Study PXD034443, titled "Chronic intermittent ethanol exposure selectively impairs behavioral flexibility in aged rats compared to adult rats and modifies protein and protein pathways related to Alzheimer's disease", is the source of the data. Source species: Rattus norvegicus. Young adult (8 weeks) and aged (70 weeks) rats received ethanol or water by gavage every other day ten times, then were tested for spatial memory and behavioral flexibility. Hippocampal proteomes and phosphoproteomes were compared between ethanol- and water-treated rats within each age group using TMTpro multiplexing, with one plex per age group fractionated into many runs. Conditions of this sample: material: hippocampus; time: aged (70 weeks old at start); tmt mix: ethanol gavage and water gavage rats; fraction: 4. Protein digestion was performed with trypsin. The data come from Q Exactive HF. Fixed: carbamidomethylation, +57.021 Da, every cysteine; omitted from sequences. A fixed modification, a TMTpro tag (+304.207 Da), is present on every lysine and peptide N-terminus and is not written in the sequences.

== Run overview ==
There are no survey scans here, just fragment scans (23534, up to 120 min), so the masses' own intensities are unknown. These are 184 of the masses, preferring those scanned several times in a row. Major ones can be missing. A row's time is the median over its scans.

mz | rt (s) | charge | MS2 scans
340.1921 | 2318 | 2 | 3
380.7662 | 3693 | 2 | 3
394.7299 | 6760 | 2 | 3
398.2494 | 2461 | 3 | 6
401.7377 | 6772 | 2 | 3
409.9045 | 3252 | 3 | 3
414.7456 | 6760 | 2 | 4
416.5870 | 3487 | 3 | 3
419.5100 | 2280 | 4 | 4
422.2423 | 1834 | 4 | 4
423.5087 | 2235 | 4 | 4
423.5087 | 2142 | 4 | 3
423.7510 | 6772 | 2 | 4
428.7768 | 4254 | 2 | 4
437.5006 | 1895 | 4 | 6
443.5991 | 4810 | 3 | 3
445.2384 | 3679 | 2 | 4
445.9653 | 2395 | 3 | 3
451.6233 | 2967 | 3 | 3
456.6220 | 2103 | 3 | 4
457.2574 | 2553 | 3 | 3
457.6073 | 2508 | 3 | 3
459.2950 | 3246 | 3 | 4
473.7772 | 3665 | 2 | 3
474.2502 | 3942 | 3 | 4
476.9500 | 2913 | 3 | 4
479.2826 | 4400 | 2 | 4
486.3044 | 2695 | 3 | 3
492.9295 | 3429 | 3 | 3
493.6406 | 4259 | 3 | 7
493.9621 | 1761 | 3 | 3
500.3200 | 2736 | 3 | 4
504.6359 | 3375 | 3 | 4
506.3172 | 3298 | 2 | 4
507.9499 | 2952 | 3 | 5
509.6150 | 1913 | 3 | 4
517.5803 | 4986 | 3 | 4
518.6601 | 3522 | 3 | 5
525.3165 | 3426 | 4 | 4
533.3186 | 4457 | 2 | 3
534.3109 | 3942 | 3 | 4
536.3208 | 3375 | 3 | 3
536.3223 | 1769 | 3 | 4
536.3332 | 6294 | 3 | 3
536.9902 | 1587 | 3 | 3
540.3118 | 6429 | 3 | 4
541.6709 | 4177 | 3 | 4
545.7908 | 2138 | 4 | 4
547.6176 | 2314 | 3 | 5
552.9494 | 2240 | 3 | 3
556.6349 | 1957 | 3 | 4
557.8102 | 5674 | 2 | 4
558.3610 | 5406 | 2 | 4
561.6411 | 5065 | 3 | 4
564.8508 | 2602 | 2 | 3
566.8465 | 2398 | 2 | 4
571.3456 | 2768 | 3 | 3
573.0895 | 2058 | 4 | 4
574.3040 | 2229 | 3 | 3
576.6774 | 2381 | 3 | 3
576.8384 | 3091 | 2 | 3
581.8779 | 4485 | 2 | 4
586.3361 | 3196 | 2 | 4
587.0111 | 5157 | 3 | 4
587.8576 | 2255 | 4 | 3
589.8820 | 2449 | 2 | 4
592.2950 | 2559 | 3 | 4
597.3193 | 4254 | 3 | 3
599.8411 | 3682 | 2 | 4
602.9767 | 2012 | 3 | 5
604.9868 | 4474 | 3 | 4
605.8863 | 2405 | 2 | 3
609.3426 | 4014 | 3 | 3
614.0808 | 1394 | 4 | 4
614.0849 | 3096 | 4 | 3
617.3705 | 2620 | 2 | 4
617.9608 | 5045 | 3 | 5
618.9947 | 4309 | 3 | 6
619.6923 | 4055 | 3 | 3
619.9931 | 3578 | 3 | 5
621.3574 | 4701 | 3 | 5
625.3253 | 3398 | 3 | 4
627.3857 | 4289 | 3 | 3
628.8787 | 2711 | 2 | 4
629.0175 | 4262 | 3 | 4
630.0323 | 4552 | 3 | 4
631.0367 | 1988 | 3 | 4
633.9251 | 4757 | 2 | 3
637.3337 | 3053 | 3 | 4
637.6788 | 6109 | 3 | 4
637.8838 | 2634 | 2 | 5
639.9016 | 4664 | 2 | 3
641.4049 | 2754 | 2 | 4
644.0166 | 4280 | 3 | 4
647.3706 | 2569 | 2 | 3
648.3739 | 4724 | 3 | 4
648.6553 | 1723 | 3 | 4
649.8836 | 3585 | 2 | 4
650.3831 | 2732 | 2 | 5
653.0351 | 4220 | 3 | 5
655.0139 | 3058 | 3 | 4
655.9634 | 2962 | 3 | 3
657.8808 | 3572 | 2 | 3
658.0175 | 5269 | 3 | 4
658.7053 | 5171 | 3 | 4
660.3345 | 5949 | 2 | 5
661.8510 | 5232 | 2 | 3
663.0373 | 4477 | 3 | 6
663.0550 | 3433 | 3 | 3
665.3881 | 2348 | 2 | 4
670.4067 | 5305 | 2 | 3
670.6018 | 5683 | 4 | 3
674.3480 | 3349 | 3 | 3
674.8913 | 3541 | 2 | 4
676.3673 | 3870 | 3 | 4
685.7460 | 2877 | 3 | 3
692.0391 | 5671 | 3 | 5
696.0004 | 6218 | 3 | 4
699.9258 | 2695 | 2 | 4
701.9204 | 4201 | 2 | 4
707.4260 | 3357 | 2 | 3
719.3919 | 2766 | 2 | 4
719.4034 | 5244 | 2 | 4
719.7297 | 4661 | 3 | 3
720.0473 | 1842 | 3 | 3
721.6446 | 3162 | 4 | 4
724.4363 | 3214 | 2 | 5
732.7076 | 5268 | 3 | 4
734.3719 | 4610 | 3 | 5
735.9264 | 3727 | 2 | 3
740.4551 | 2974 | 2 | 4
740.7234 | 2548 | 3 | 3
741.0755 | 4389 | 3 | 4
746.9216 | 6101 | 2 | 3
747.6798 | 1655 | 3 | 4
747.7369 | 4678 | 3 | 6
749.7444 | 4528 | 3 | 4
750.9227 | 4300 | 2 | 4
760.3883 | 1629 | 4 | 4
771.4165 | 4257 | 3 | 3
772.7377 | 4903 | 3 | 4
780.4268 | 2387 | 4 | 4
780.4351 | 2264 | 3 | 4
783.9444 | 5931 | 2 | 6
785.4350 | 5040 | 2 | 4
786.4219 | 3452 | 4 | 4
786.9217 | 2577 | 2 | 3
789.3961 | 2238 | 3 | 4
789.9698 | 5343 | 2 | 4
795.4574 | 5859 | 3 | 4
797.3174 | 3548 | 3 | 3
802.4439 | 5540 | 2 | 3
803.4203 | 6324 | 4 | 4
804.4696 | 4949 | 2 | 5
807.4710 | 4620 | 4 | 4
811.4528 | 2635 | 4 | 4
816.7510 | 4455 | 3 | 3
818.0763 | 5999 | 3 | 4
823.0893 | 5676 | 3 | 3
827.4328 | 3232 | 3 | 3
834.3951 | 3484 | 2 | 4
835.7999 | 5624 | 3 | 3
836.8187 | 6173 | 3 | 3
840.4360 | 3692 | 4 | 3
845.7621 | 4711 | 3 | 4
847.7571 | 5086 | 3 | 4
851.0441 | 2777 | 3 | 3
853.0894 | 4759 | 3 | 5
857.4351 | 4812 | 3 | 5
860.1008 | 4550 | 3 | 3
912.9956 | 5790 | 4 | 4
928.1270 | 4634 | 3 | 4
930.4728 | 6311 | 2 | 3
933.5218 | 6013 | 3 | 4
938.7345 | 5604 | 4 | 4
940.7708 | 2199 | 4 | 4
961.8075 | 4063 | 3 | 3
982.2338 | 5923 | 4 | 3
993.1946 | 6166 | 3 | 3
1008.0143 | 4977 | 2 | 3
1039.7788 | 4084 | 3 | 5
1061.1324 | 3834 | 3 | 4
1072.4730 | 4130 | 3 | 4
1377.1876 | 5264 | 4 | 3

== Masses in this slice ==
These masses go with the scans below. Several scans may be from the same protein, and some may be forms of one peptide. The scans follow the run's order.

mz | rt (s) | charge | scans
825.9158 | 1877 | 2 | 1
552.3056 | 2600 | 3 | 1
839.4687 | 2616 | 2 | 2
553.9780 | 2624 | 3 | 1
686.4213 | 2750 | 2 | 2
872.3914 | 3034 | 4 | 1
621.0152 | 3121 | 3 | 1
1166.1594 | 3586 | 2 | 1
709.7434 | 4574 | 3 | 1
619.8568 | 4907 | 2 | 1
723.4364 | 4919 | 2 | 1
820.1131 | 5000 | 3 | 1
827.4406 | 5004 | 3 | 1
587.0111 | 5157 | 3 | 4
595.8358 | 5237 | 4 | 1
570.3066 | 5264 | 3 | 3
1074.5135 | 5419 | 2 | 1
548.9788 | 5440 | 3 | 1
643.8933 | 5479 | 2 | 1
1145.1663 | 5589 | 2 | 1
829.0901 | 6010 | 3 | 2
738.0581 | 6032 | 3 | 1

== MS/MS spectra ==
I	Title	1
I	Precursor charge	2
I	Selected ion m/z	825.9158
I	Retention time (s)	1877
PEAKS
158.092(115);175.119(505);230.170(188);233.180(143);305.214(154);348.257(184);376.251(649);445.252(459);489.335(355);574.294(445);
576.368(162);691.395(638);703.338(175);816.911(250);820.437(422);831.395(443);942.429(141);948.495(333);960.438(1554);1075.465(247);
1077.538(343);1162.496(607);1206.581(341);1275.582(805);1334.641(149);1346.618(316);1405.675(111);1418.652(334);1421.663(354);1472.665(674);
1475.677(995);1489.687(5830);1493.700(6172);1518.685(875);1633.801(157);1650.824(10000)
Leading candidate: ALSDEQEEQAAR (0.99)
Source protein: PHD finger protein 24 (Phf24, A0A8I6GMB9)
Labelled peaks: 175.119 -> y1, 445.252 -> y4, 574.294 -> y5, 703.338 -> y6, 831.395 -> y7, 960.438 -> y8, 1075.465 -> y9, 1162.496 -> y10, 1275.582 -> y11, 376.251 -> b1, 489.335 -> b2, 576.368 -> b3, 691.395 -> b4, 820.437 -> b5, 948.495 -> b6, 1077.538 -> b7, 1206.581 -> b8, 1334.641 -> b9, 1405.675 -> b10, 158.092 -> y1-NH3, 942.429 -> y8-H2O, 348.257 -> a1, 816.911 -> precursor-H2O++, 1650.824 -> precursor, 305.214 -> tag ion

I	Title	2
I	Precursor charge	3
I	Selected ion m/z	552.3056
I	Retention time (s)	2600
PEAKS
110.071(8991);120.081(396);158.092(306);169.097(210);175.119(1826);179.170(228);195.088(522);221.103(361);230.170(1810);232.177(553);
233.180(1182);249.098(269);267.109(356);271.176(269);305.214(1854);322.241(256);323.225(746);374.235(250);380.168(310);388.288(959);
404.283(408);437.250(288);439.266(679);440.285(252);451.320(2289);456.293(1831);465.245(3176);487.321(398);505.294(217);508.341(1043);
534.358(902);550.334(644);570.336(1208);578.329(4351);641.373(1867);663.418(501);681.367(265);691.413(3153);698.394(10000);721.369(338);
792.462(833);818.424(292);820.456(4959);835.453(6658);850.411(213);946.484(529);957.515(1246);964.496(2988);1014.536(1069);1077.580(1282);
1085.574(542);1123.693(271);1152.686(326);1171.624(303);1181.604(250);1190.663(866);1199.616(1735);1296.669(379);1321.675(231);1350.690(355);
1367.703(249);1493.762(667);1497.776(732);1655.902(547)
Leading candidate: CLLEHGANPALR (0.99)
Source protein: Similar to CLIP-170-related protein (Predicted) (Clip3, A6J9W1)
Labelled peaks: 175.119 -> y1, 456.293 -> y4, 570.336 -> y5, 641.373 -> y6, 698.394 -> y7, 835.453 -> y8, 964.496 -> y9, 1077.580 -> y10, 1190.663 -> y11, 465.245 -> b1, 578.329 -> b2, 691.413 -> b3, 820.456 -> b4, 957.515 -> b5, 1014.536 -> b6, 1085.574 -> b7, 1199.616 -> b8, 1296.669 -> b9, 1367.703 -> b10, 158.092 -> y1-NH3, 271.176 -> y2-NH3, 439.266 -> y4-NH3, 681.367 -> y7-NH3, 818.424 -> y8-NH3, 946.484 -> y9-H2O, 1181.604 -> b8-H2O, 1350.690 -> b10-NH3, 437.250 -> a1, 550.334 -> a2, 663.418 -> a3, 792.462 -> a4, 1171.624 -> a8, 169.097 -> int(PA), 195.088 -> int(HG), 249.098 -> int(EH-H2O), 267.109 -> int(EH), 380.168 -> int(HGAN), 110.071 -> H immonium, 305.214 -> tag ion

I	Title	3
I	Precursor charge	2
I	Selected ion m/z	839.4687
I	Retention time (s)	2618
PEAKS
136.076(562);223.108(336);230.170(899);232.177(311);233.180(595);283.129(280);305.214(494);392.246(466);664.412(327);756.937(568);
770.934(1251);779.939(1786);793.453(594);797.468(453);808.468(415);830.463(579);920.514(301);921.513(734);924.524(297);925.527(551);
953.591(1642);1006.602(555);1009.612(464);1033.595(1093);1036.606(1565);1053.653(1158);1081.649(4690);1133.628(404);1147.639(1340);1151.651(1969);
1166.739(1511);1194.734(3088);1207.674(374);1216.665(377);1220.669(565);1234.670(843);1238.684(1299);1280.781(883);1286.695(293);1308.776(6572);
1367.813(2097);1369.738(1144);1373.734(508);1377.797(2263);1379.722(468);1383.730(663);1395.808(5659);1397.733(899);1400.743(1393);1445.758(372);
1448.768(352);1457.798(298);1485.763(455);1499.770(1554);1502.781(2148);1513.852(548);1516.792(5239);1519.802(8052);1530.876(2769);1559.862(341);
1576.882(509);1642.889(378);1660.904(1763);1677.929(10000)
Leading candidate: SKEQLNSYT (0.99)
Source protein: Glycoprotein m6b (Gpm6b, A0A0G2JZB8)
Labelled peaks: 283.129 -> y2, 1286.695 -> y8, 392.246 -> b1, 953.591 -> b3, 1081.649 -> b4, 1194.734 -> b5, 1308.776 -> b6, 1395.808 -> b7, 779.939 -> b8++, 1377.797 -> b7-H2O, 770.934 -> b8-H2O++, 1053.653 -> a4, 1166.739 -> a5, 1280.781 -> a6, 1367.813 -> a7, 830.463 -> precursor-H2O++, 1677.929 -> precursor, 136.076 -> Y immonium, 305.214 -> tag ion

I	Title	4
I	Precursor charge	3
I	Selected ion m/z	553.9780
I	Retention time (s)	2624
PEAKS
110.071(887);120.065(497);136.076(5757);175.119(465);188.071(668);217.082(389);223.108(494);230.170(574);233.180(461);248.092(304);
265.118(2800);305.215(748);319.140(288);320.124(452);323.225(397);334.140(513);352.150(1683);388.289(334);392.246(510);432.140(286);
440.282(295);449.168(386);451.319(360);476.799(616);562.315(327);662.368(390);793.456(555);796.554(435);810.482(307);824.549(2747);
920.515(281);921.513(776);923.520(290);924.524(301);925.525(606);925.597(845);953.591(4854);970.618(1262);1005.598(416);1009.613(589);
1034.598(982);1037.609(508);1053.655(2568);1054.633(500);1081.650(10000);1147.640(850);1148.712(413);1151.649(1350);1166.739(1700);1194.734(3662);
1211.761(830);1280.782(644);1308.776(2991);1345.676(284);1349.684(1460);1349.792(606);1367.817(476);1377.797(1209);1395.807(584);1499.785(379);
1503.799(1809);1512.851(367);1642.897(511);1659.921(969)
Compared with scan 3, the neutral mass is about 18.01 Da lighter. The peaks in common include scan 3's b1, b3, b4, b5, b6 and b7. Shifted by that mass: scan 3's y2 to 265.118.
Leading candidate: SKEQLNSYT[Dehydrated] (0.65); else SKEQLNS[Dehydrated]YT (0.15)
Too few site-determining ions to place the modification firmly.
Source protein: Glycoprotein m6b (Gpm6b, A0A0G2JZB8), if the peptide is right
Labelled peaks for the leading candidate: 265.118 -> y2, 352.150 -> y3, 392.246 -> b1, 824.549 -> b2, 953.591 -> b3, 1081.650 -> b4, 1194.734 -> b5, 1308.776 -> b6, 1395.807 -> b7, 334.140 -> y3-H2O, 449.168 -> y4-NH3, 1377.797 -> b7-H2O, 796.554 -> a2, 925.597 -> a3, 1053.655 -> a4, 1166.739 -> a5, 1280.782 -> a6, 1367.817 -> a7, 1659.921 -> precursor, 136.076 -> Y immonium, 305.215 -> tag ion

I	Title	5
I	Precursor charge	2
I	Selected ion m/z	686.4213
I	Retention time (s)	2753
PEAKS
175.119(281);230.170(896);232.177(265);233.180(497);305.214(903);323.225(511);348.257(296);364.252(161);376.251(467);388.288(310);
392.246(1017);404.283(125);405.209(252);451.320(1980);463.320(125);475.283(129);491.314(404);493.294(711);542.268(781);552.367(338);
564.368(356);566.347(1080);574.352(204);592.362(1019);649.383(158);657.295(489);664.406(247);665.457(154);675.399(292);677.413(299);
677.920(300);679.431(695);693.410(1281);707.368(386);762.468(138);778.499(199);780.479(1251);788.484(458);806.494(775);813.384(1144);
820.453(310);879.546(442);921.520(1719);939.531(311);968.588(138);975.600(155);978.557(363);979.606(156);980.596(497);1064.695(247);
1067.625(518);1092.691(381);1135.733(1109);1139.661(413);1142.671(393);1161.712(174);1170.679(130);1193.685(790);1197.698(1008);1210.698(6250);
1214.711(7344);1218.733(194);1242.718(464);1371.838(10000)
Leading candidate: STVTIDK (0.99)
Source protein: Family with sequence similarity 185, member A (Fam185a, A0A8I6A565)
Labelled peaks: 451.320 -> y1, 566.347 -> y2, 679.431 -> y3, 780.479 -> y4, 879.546 -> y5, 980.596 -> y6, 392.246 -> b1, 493.294 -> b2, 592.362 -> b3, 693.410 -> b4, 806.494 -> b5, 921.520 -> b6, 762.468 -> y4-H2O, 475.283 -> b2-H2O, 574.352 -> b3-H2O, 675.399 -> b4-H2O, 788.484 -> b5-H2O, 364.252 -> a1, 564.368 -> a3, 778.499 -> a5, 677.413 -> precursor-H2O++, 1371.838 -> precursor, 305.214 -> tag ion, 677.920 -> precursor-H2O++ isotope

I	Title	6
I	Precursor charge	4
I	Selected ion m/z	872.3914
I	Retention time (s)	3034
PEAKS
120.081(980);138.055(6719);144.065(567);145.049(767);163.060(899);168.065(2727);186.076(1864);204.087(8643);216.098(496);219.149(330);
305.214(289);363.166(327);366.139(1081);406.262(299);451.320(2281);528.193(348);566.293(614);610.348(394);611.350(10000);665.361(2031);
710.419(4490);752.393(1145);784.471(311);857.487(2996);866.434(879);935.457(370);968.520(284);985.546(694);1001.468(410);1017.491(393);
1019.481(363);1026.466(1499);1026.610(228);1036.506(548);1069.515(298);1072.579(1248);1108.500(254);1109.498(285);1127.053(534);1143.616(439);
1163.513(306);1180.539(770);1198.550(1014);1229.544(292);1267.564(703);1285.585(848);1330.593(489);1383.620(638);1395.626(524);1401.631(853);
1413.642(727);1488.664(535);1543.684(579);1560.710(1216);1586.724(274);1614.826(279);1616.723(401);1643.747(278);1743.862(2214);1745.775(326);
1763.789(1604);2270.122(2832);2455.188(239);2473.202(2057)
Leading candidate: TCVSN[Glycan:HexNAc2Hex5]CTASQFVCK (0.90)
Source protein: Prolow-density lipoprotein receptor-related protein 1 (Lrp1, G3V928)
Labelled peaks: 451.320 -> y1, 611.350 -> y2, 710.419 -> y3, 857.487 -> y4, 985.546 -> y5, 1072.579 -> y6, 1143.616 -> y7, 406.262 -> b1, 566.293 -> b2, 665.361 -> b3, 752.393 -> b4, 866.434 -> b5, 1026.466 -> b6, 1198.550 -> b8, 1285.585 -> b9, 1413.642 -> b10, 1560.710 -> b11, 968.520 -> y5-NH3, 1109.498 -> b7-H2O, 1180.539 -> b8-H2O, 1267.564 -> b9-H2O, 1395.626 -> b10-H2O, 1543.684 -> b11-NH3, 138.055 -> ox HexNAc fragment, 144.065 -> ox HexNAc fragment, 168.065 -> ox HexNAc-2H2O, 186.076 -> ox HexNAc-H2O, 204.087 -> ox HexNAc, 366.139 -> ox HexHexNAc, 528.193 -> ox Hex2HexNAc, 2270.122 -> Y0, 2473.202 -> Y1, 216.098 -> int(SQ), 363.166 -> int(SQF), 120.081 -> F immonium, 305.214 -> tag ion

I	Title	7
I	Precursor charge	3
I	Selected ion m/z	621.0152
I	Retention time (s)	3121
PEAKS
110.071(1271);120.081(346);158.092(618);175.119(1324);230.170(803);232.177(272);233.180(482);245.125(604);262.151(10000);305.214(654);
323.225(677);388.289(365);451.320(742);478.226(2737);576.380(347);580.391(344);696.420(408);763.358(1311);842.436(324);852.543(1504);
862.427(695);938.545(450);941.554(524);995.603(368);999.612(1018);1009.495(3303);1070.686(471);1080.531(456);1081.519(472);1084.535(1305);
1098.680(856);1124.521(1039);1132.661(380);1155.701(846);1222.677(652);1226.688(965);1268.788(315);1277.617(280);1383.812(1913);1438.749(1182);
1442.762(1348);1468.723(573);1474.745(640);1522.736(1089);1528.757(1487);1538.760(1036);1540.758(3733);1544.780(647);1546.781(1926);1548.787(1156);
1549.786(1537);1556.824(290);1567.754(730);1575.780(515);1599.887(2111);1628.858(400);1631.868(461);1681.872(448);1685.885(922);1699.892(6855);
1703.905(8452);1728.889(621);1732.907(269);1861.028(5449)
Leading candidate: KDFVGLDTDSR (0.99)
Source protein: Trafficking protein particle complex subunit 9 (Trappc9, E9PU02)
Labelled peaks: 175.119 -> y1, 262.151 -> y2, 478.226 -> y4, 763.358 -> y7, 862.427 -> y8, 1009.495 -> y9, 1124.521 -> y10, 852.543 -> b2, 999.612 -> b3, 1098.680 -> b4, 1155.701 -> b5, 1268.788 -> b6, 1383.812 -> b7, 1599.887 -> b9, 158.092 -> y1-NH3, 245.125 -> y2-NH3, 1070.686 -> a4, 1861.028 -> precursor, 120.081 -> F immonium, 305.214 -> tag ion

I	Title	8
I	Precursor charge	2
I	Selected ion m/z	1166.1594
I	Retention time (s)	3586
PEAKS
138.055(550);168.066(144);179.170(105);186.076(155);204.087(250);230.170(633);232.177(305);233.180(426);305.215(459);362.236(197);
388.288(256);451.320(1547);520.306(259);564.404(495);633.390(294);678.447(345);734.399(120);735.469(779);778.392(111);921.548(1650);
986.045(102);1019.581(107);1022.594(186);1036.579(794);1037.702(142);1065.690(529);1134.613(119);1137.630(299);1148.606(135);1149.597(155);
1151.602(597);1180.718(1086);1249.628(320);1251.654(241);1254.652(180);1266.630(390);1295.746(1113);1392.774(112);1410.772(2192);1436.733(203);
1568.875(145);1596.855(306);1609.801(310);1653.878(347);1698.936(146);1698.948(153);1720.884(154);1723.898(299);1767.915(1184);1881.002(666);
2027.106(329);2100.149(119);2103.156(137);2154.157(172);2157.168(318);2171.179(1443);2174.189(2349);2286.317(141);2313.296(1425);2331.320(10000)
Leading candidate: GGTLKDDDWGNIK (0.99)
Source protein: Ubiquitin carboxyl-terminal hydrolase (Usp14, Q5U2N2)
Labelled peaks: 451.320 -> y1, 564.404 -> y2, 678.447 -> y3, 735.469 -> y4, 921.548 -> y5, 1036.579 -> y6, 1151.602 -> y7, 1266.630 -> y8, 1698.936 -> y9, 362.236 -> b1, 520.306 -> b3, 633.390 -> b4, 1065.690 -> b5, 1180.718 -> b6, 1295.746 -> b7, 1410.772 -> b8, 1596.855 -> b9, 1653.878 -> b10, 1767.915 -> b11, 1881.002 -> b12, 1392.774 -> b8-H2O, 1037.702 -> a5, 2331.320 -> precursor, 778.392 -> int(KDDD), 305.215 -> tag ion

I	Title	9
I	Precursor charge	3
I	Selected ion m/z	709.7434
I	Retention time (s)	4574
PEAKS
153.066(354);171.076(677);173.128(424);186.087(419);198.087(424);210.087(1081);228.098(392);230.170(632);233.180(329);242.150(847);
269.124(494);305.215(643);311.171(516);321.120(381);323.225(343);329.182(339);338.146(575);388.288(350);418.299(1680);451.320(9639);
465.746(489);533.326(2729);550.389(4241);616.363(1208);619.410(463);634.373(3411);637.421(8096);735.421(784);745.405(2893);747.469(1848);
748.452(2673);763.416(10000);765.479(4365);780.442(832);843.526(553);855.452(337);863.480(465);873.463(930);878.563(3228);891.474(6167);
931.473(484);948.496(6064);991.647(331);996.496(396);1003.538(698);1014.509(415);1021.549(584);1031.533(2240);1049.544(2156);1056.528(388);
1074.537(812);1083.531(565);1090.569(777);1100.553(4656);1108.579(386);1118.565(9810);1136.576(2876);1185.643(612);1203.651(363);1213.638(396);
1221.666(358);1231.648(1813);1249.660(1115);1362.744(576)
Leading candidate: IDTEQGTSILQSVK (0.99)
Source protein: Family with sequence similarity 185, member A (Fam185a, A0A8I6A565)
Labelled peaks: 451.320 -> y1, 550.389 -> y2, 637.421 -> y3, 765.479 -> y4, 878.563 -> y5, 991.647 -> y6, 418.299 -> b1, 533.326 -> b2, 634.373 -> b3, 763.416 -> b4, 891.474 -> b5, 948.496 -> b6, 1049.544 -> b7, 1136.576 -> b8, 1249.660 -> b9, 1362.744 -> b10, 619.410 -> y3-H2O, 747.469 -> y4-H2O, 748.452 -> y4-NH3, 616.363 -> b3-H2O, 745.405 -> b4-H2O, 873.463 -> b5-H2O, 931.473 -> b6-NH3, 1031.533 -> b7-H2O, 1118.565 -> b8-H2O, 1231.648 -> b9-H2O, 735.421 -> a4, 863.480 -> a5, 1021.549 -> a7, 1108.579 -> a8, 1221.666 -> a9, 186.087 -> int(QG), 242.150 -> int(LQ), 311.171 -> int(LQS-H2O), 329.182 -> int(LQS), 305.215 -> tag ion

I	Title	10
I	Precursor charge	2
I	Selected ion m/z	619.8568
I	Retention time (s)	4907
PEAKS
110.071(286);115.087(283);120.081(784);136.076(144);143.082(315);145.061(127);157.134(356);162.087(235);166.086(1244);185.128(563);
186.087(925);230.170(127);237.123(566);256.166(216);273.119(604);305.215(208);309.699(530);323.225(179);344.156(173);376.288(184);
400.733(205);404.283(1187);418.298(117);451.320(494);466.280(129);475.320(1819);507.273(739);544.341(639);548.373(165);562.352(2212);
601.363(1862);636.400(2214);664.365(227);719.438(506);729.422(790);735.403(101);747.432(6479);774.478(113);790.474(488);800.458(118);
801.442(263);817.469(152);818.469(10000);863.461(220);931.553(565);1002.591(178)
Leading candidate: VASGQALAAF (0.99)
Source protein: Very long-chain specific acyl-CoA dehydrogenase, mitochondrial (Acadvl, P45953)
Labelled peaks: 166.086 -> y1, 237.123 -> y2, 404.283 -> b1, 475.320 -> b2, 562.352 -> b3, 747.432 -> b5, 818.469 -> b6, 931.553 -> b7, 1002.591 -> b8, 544.341 -> b3-H2O, 601.363 -> b4-H2O, 729.422 -> b5-H2O, 800.458 -> b6-H2O, 801.442 -> b6-NH3, 376.288 -> a1, 719.438 -> a5, 790.474 -> a6, 115.087 -> int(AA-CO), 143.082 -> int(AA), 145.061 -> int(SG), 157.134 -> int(AL-CO), 185.128 -> int(AL), 186.087 -> int(GQ), 256.166 -> int(ALA), 273.119 -> int(SGQ), 344.156 -> int(ASGQ), 120.081 -> F immonium, 305.215 -> tag ion

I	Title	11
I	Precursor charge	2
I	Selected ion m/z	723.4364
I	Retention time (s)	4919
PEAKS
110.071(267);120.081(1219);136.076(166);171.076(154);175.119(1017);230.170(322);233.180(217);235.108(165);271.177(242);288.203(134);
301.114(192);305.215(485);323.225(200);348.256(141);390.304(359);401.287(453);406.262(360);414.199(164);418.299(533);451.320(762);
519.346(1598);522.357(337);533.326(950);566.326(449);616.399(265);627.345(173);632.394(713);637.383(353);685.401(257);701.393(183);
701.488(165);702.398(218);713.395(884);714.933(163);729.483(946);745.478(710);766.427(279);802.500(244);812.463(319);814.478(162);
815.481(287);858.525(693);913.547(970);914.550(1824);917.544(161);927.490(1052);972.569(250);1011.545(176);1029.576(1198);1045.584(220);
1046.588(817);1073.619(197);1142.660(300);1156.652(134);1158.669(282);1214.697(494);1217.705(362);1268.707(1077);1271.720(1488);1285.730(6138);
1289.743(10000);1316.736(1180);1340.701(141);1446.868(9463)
Leading candidate: IDVIGNEILR (0.90)
Source protein: Similar to CLIP-170-related protein (Predicted) (Clip3, A6J9W1)
Labelled peaks: 175.119 -> y1, 288.203 -> y2, 401.287 -> y3, 701.393 -> y6, 814.478 -> y7, 913.547 -> y8, 418.299 -> b1, 533.326 -> b2, 632.394 -> b3, 745.478 -> b4, 802.500 -> b5, 1045.584 -> b7, 1158.669 -> b8, 271.177 -> y2-NH3, 627.345 -> y5-NH3, 1011.545 -> y9-NH3, 390.304 -> a1, 305.215 -> tag ion

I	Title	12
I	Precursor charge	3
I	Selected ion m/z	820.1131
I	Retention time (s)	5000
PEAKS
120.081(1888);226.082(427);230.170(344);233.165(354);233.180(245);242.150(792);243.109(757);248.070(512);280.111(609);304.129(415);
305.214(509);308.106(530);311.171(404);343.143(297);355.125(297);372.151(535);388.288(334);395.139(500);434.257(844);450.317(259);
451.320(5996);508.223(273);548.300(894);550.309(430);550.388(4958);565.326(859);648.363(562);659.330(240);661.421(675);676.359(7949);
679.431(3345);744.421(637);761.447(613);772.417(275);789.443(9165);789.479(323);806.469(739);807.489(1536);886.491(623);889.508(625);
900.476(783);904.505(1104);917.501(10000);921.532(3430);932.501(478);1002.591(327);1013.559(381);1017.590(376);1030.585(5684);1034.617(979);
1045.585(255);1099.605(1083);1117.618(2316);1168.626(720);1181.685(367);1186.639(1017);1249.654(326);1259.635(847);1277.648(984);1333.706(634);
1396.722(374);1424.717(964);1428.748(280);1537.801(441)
Leading candidate: ENQLQLSCFINQEVK (0.99)
Source protein: Ubiquitin carboxyl-terminal hydrolase (Usp14, Q5U2N2)
Labelled peaks: 451.320 -> y1, 550.388 -> y2, 679.431 -> y3, 807.489 -> y4, 921.532 -> y5, 1034.617 -> y6, 1181.685 -> y7, 1428.748 -> y9, 434.257 -> b1, 548.300 -> b2, 676.359 -> b3, 789.443 -> b4, 917.501 -> b5, 1030.585 -> b6, 1117.618 -> b7, 1277.648 -> b8, 1424.717 -> b9, 1537.801 -> b10, 661.421 -> y3-H2O, 789.479 -> y4-H2O, 904.505 -> y5-NH3, 1017.590 -> y6-NH3, 659.330 -> b3-NH3, 772.417 -> b4-NH3, 900.476 -> b5-NH3, 1013.559 -> b6-NH3, 1099.605 -> b7-H2O, 1259.635 -> b8-H2O, 648.363 -> a3, 761.447 -> a4, 889.508 -> a5, 1002.591 -> a6, 1249.654 -> a8, 1396.722 -> a9, 242.150 -> int(QL), 243.109 -> int(NQ), 248.070 -> int(SC), 280.111 -> int(CF-CO), 308.106 -> int(CF), 372.151 -> int(NQE), 395.139 -> int(SCF), 508.223 -> int(LSCF), 120.081 -> F immonium, 305.214 -> tag ion

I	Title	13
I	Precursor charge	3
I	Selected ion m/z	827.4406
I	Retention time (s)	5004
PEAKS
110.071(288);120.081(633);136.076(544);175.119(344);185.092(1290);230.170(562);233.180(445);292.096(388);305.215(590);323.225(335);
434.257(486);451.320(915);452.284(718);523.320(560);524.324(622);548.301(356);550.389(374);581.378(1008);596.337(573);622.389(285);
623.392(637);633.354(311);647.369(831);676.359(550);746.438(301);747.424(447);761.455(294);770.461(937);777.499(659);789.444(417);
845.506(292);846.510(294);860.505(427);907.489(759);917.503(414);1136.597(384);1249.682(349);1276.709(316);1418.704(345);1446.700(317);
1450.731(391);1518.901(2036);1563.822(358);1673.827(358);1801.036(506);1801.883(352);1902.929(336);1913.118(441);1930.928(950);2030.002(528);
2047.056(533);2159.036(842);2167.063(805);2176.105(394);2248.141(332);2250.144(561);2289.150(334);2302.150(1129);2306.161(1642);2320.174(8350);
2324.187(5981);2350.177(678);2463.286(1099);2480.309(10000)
Leading candidate: no peptide assigned

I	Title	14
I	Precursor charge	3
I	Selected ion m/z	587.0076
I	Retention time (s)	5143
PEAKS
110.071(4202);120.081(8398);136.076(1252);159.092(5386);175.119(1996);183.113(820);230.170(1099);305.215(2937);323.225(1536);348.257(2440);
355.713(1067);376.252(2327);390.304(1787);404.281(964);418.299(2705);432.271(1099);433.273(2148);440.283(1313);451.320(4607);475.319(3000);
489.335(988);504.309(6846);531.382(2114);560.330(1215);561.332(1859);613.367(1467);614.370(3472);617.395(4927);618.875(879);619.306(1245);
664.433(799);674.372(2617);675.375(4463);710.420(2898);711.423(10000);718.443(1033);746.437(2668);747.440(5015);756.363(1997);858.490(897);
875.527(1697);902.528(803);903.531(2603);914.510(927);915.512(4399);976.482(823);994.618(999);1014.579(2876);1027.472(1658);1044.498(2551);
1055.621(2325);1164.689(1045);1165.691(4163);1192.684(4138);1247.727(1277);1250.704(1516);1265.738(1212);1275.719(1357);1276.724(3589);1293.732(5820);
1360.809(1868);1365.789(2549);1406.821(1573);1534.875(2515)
Leading candidate: AQLEVGFPPVLER (0.99)
Source protein: Coenzyme Q-binding protein COQ10 homolog B, mitochondrial (Coq10a, A0A0G2JYY6)
Labelled peaks: 175.119 -> y1, 613.367 -> y5, 710.420 -> y6, 355.713 -> y6++, 914.510 -> y8, 376.252 -> b1, 504.309 -> b2, 617.395 -> b3, 746.437 -> b4, 902.528 -> b6, 348.257 -> a1, 718.443 -> a4, 120.081 -> F immonium, 305.215 -> tag ion

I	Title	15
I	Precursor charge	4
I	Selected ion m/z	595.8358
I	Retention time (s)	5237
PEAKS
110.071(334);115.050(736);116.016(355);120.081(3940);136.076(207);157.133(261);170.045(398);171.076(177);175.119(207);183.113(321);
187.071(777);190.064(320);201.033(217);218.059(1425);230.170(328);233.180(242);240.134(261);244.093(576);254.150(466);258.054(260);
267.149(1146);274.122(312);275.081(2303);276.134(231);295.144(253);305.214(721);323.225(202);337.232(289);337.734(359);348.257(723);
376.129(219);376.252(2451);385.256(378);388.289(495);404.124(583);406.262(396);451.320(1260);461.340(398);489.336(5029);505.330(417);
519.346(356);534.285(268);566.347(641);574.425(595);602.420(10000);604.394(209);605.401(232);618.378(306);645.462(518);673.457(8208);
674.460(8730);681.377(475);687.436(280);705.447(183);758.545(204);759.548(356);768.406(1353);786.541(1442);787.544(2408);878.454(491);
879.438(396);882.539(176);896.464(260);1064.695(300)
Leading candidate: TLISGMIDEPHAIVVDPLR (0.45)
Source protein: Prolow-density lipoprotein receptor-related protein 1 (Lrp1, G3V928), if the peptide is right
Labelled peaks: 175.119 -> y1, 385.256 -> y3, 882.539 -> y8, 406.262 -> b1, 519.346 -> b2, 110.071 -> H immonium, 305.214 -> tag ion

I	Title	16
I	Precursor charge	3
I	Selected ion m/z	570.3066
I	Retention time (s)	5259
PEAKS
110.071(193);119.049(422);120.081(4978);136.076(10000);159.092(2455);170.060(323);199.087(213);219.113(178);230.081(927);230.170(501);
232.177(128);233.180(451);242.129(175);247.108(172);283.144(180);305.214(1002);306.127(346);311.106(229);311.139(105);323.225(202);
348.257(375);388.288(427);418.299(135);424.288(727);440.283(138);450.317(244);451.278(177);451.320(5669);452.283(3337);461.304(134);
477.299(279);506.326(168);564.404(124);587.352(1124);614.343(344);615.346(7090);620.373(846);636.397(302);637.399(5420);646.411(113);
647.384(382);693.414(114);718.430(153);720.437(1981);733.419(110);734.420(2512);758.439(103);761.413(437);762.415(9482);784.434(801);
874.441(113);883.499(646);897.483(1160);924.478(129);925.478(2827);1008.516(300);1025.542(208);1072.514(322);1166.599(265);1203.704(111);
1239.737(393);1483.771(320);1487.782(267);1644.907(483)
Leading candidate: FYFYM[Oxidation]WK (0.99)
Source protein: Sodium-dependent neutral amino acid transporter SLC6A17 (Slc6a17, P31662)
Labelled peaks: 451.320 -> y1, 637.399 -> y2, 784.434 -> y3, 452.283 -> b1, 615.346 -> b2, 762.415 -> b3, 925.478 -> b4, 1072.514 -> b5, 620.373 -> y2-NH3, 720.437 -> y3-CH4SO, 883.499 -> y4-CH4SO, 1008.516 -> b5-CH4SO, 424.288 -> a1, 587.352 -> a2, 734.420 -> a3, 897.483 -> a4, 283.144 -> int(YF-CO), 311.106 -> int(YM[Oxidation]), 311.139 -> int(YF), 120.081 -> F immonium, 136.076 -> Y immonium, 159.092 -> W immonium, 305.214 -> tag ion

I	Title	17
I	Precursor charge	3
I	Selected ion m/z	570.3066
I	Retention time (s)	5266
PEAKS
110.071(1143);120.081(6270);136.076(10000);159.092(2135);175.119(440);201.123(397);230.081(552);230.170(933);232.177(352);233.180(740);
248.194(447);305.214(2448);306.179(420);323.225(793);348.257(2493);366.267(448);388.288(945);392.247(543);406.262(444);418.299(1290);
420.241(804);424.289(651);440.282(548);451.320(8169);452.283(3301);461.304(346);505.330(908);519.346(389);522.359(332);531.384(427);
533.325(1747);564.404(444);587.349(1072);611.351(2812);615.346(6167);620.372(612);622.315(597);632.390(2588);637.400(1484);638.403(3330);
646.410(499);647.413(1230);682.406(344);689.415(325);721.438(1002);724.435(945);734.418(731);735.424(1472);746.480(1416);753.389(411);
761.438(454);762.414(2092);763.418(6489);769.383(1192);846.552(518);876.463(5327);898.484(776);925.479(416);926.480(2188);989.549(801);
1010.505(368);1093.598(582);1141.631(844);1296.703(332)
Same precursor as scan 16 and at about the same time. Shared peaks include that scan's b1, b2, b3, b4, y1 and y2.
Leading candidate: FYFYM[Oxidation]WK (0.99)
Source protein: Sodium-dependent neutral amino acid transporter SLC6A17 (Slc6a17, P31662)
Labelled peaks: 451.320 -> y1, 637.400 -> y2, 452.283 -> b1, 615.346 -> b2, 762.414 -> b3, 925.479 -> b4, 620.372 -> y2-NH3, 424.289 -> a1, 587.349 -> a2, 734.418 -> a3, 120.081 -> F immonium, 136.076 -> Y immonium, 159.092 -> W immonium, 305.214 -> tag ion

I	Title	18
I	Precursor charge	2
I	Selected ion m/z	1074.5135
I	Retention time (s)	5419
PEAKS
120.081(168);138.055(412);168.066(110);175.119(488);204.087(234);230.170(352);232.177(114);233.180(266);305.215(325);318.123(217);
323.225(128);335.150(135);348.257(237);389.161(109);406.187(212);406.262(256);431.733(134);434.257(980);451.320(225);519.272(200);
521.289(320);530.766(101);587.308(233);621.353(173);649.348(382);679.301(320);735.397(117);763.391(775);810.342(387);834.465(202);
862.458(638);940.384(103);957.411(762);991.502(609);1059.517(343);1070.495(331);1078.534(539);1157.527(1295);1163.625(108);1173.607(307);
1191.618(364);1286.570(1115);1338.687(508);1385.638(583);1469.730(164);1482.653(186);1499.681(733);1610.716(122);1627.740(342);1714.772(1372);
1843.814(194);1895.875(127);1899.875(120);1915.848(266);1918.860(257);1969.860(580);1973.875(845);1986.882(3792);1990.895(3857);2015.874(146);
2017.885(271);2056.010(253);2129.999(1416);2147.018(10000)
Leading candidate: ESQNVESIFMCLACR (0.99)
Source protein: small monomeric GTPase (Rab33a, D3ZCU8)
Labelled peaks: 175.119 -> y1, 335.150 -> y2, 406.187 -> y3, 519.272 -> y4, 679.301 -> y5, 810.342 -> y6, 957.411 -> y7, 1070.495 -> y8, 1157.527 -> y9, 1286.570 -> y10, 1385.638 -> y11, 1499.681 -> y12, 1627.740 -> y13, 1714.772 -> y14, 434.257 -> b1, 521.289 -> b2, 649.348 -> b3, 763.391 -> b4, 862.458 -> b5, 991.502 -> b6, 1078.534 -> b7, 1191.618 -> b8, 1338.687 -> b9, 1469.730 -> b10, 318.123 -> y2-NH3, 389.161 -> y3-NH3, 940.384 -> y7-NH3, 1482.653 -> y12-NH3, 1610.716 -> y13-NH3, 1173.607 -> b8-H2O, 406.262 -> a1, 621.353 -> a3, 735.397 -> a4, 834.465 -> a5, 1163.625 -> a8, 120.081 -> F immonium, 305.215 -> tag ion

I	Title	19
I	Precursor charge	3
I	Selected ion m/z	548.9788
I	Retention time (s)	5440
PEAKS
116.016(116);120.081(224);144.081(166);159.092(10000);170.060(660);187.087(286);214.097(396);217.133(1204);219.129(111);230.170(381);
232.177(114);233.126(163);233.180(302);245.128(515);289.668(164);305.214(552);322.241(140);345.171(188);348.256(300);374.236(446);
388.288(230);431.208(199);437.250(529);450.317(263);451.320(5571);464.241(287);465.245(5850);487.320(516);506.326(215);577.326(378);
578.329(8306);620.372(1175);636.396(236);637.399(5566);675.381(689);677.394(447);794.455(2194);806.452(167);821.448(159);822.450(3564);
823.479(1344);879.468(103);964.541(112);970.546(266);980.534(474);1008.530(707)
Leading candidate: CIPFWWK (0.99)
Source protein: Prolow-density lipoprotein receptor-related protein 1 (Lrp1, G3V928)
Labelled peaks: 451.320 -> y1, 637.399 -> y2, 823.479 -> y3, 970.546 -> y4, 465.245 -> b1, 578.329 -> b2, 675.381 -> b3, 822.450 -> b4, 1008.530 -> b5, 620.372 -> y2-NH3, 806.452 -> y3-NH3, 437.250 -> a1, 794.455 -> a4, 980.534 -> a5, 217.133 -> int(PF-CO), 245.128 -> int(PF), 431.208 -> int(PFW), 120.081 -> F immonium, 159.092 -> W immonium, 305.214 -> tag ion

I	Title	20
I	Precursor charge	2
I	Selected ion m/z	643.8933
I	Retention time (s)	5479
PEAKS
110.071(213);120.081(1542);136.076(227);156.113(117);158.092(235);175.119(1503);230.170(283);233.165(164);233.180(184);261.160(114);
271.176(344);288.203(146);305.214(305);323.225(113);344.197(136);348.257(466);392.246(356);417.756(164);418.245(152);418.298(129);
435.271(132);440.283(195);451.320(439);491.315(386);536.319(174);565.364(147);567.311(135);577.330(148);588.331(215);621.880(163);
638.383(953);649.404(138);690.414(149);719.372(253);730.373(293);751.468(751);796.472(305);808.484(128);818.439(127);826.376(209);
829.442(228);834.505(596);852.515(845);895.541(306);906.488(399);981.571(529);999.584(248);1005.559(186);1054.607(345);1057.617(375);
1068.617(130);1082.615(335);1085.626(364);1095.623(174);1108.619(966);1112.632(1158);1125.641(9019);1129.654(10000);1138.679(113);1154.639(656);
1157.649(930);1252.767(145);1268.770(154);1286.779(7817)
Leading candidate: SVFLTFLR (0.99)
Source protein: Activating signal cointegrator 1 complex subunit 2 (Ascc2, A0A8I6ANY1)
Labelled peaks: 175.119 -> y1, 288.203 -> y2, 435.271 -> y3, 536.319 -> y4, 649.404 -> y5, 796.472 -> y6, 895.541 -> y7, 392.246 -> b1, 491.315 -> b2, 638.383 -> b3, 751.468 -> b4, 852.515 -> b5, 999.584 -> b6, 158.092 -> y1-NH3, 271.176 -> y2-NH3, 418.245 -> y3-NH3, 834.505 -> b5-H2O, 981.571 -> b6-H2O, 1286.779 -> precursor, 120.081 -> F immonium, 305.214 -> tag ion

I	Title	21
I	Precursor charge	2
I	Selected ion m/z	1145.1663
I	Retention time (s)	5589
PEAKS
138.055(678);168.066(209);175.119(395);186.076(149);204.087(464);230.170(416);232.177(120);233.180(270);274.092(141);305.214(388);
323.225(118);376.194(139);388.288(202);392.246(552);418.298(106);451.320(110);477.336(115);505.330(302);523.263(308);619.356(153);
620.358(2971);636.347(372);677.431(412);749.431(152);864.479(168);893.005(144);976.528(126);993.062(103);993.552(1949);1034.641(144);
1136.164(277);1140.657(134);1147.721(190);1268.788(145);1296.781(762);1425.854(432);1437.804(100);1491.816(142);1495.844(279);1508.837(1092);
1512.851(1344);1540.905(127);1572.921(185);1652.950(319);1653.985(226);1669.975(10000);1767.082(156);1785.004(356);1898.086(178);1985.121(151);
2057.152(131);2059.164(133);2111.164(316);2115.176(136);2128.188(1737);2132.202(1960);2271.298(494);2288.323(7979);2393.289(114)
Leading candidate: SLDPFKPFIIFSNR (0.99)
Source protein: Prolow-density lipoprotein receptor-related protein 1 (Lrp1, G3V928)
Labelled peaks: 175.119 -> y1, 376.194 -> y3, 523.263 -> y4, 636.347 -> y5, 749.431 -> y6, 993.552 -> y8, 1425.854 -> y9, 1572.921 -> y10, 1669.975 -> y11, 1785.004 -> y12, 893.005 -> y12++, 1898.086 -> y13, 392.246 -> b1, 505.330 -> b2, 620.358 -> b3, 864.479 -> b5, 1296.781 -> b6, 1540.905 -> b8, 1653.985 -> b9, 1767.082 -> b10, 976.528 -> y8-NH3, 1652.950 -> y11-NH3, 477.336 -> a2, 1268.788 -> a6, 1136.164 -> precursor-H2O++, 677.431 -> int(PFK), 1034.641 -> int(PFKPFI), 305.214 -> tag ion

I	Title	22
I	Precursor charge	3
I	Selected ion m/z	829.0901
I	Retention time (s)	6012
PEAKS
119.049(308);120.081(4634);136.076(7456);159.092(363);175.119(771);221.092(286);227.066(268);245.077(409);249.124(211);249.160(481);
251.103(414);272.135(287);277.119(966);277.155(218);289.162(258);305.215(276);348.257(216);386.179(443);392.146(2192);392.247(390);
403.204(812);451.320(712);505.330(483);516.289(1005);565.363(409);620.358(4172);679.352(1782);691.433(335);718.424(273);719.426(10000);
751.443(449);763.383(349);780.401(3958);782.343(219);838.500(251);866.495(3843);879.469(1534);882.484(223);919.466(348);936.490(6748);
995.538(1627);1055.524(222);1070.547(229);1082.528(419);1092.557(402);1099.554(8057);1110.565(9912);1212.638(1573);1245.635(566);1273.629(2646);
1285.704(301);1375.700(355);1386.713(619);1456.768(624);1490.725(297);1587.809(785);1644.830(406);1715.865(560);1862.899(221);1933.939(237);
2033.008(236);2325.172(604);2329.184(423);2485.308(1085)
Leading candidate: SIDVFEDYIYGVTYINNR (0.99)
Source protein: Prolow-density lipoprotein receptor-related protein 1 (Lrp1, G3V928)
Labelled peaks: 175.119 -> y1, 289.162 -> y2, 403.204 -> y3, 516.289 -> y4, 679.352 -> y5, 780.401 -> y6, 879.469 -> y7, 936.490 -> y8, 1099.554 -> y9, 1212.638 -> y10, 1375.700 -> y11, 1490.725 -> y12, 392.247 -> b1, 505.330 -> b2, 620.358 -> b3, 719.426 -> b4, 866.495 -> b5, 995.538 -> b6, 1110.565 -> b7, 1273.629 -> b8, 1386.713 -> b9, 272.135 -> y2-NH3, 386.179 -> y3-NH3, 919.466 -> y8-NH3, 1082.528 -> y9-NH3, 1092.557 -> b7-H2O, 691.433 -> a4, 838.500 -> a5, 1245.635 -> a8, 221.092 -> int(YG), 227.066 -> int(ED-H2O), 245.077 -> int(ED), 249.124 -> int(FE-CO), 249.160 -> int(YI-CO), 277.119 -> int(FE), 277.155 -> int(YI), 392.146 -> int(FED), 120.081 -> F immonium, 136.076 -> Y immonium, 305.215 -> tag ion

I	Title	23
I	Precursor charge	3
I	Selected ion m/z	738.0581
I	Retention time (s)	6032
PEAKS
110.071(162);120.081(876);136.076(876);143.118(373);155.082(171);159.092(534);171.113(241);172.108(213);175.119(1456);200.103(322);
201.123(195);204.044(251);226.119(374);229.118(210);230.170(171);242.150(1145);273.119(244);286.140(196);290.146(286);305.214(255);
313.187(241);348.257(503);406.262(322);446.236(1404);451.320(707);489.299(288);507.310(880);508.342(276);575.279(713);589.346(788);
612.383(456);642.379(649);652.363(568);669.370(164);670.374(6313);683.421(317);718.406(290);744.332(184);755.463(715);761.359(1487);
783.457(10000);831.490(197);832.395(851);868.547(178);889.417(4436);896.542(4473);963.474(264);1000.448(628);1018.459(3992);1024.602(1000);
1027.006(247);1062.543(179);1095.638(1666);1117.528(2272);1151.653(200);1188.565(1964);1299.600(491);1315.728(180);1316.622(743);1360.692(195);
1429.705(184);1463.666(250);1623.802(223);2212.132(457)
Leading candidate: TTYILQAVEGAWEGVDR (0.99)
Source protein: Activating signal cointegrator 1 complex subunit 2 (Ascc2, A0A8I6ANY1)
Labelled peaks: 175.119 -> y1, 290.146 -> y2, 446.236 -> y4, 575.279 -> y5, 761.359 -> y6, 832.395 -> y7, 889.417 -> y8, 1018.459 -> y9, 1117.528 -> y10, 1188.565 -> y11, 1316.622 -> y12, 1429.705 -> y13, 406.262 -> b1, 507.310 -> b2, 670.374 -> b3, 783.457 -> b4, 896.542 -> b5, 1024.602 -> b6, 1095.638 -> b7, 273.119 -> y2-NH3, 744.332 -> y6-NH3, 1000.448 -> y9-H2O, 1299.600 -> y12-NH3, 489.299 -> b2-H2O, 652.363 -> b3-H2O, 642.379 -> a3, 755.463 -> a4, 868.547 -> a5, 143.118 -> int(AV-CO), 171.113 -> int(AV), 172.108 -> int(QA-CO), 200.103 -> int(QA), 201.123 -> int(VE-CO), 229.118 -> int(VE), 242.150 -> int(LQ), 286.140 -> int(VEG), 313.187 -> int(LQA), 136.076 -> Y immonium, 159.092 -> W immonium, 305.214 -> tag ion

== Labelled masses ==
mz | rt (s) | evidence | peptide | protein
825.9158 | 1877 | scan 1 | ALSDEQEEQAAR | Phf24
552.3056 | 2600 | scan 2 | CLLEHGANPALR | Clip3
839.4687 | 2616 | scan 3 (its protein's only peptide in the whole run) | SKEQLNSYT | Gpm6b (rests on one peptide)
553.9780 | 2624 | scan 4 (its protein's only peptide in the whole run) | SKEQLNSYT[Dehydrated] (uncertain) | Gpm6b, if the peptide is right (rests on one peptide)
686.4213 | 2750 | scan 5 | STVTIDK | Fam185a
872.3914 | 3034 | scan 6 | TCVSN[Glycan:HexNAc2Hex5]CTASQFVCK | Lrp1
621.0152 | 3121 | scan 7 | KDFVGLDTDSR | Trappc9
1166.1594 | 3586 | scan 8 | GGTLKDDDWGNIK | Usp14
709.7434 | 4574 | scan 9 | IDTEQGTSILQSVK | Fam185a
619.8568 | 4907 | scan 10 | VASGQALAAF | Acadvl
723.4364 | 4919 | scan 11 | IDVIGNEILR | Clip3
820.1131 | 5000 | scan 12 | ENQLQLSCFINQEVK | Usp14
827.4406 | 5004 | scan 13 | not assigned | -
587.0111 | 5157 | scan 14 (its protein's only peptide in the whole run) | AQLEVGFPPVLER | Coq10a (rests on one peptide)
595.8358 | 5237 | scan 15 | TLISGMIDEPHAIVVDPLR (only a guess) | Lrp1, if the peptide is right
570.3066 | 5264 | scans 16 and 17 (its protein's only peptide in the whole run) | FYFYM[Oxidation]WK | Slc6a17 (rests on one peptide)
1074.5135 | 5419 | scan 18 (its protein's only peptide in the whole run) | ESQNVESIFMCLACR | Rab33a (rests on one peptide)
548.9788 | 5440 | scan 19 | CIPFWWK | Lrp1
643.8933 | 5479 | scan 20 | SVFLTFLR | Ascc2
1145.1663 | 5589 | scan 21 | SLDPFKPFIIFSNR | Lrp1
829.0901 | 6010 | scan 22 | SIDVFEDYIYGVTYINNR | Lrp1
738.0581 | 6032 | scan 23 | TTYILQAVEGAWEGVDR | Ascc2

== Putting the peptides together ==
- Scans 2 and 11: 2 peptides of Similar to CLIP-170-related protein (Predicted) (Clip3, A6J9W1). These scans cover residues 96-105 and 216-227 of its 547 residues.
- Scans 5 and 9: 2 peptides of Family with sequence similarity 185, member A (Fam185a, A0A8I6A565). These scans cover residues 160-173 and 204-210 of its 378 residues.
- Scans 6, 19, 21 and 22: 4 peptides of Prolow-density lipoprotein receptor-related protein 1 (Lrp1, G3V928). These scans cover residues 1264-1277, 3330-3343, 3347-3353 and 4095-4112 of its 4545 residues. Scan 15 may belong here too.
- Scans 8 and 12: 2 peptides of Ubiquitin carboxyl-terminal hydrolase (Usp14, Q5U2N2). These scans cover residues 50-62 and 270-284 of its 493 residues.
- Scans 20 and 23: 2 peptides of Activating signal cointegrator 1 complex subunit 2 (Ascc2, A0A8I6ANY1). These scans cover residues 122-129 and 392-408 of its 749 residues.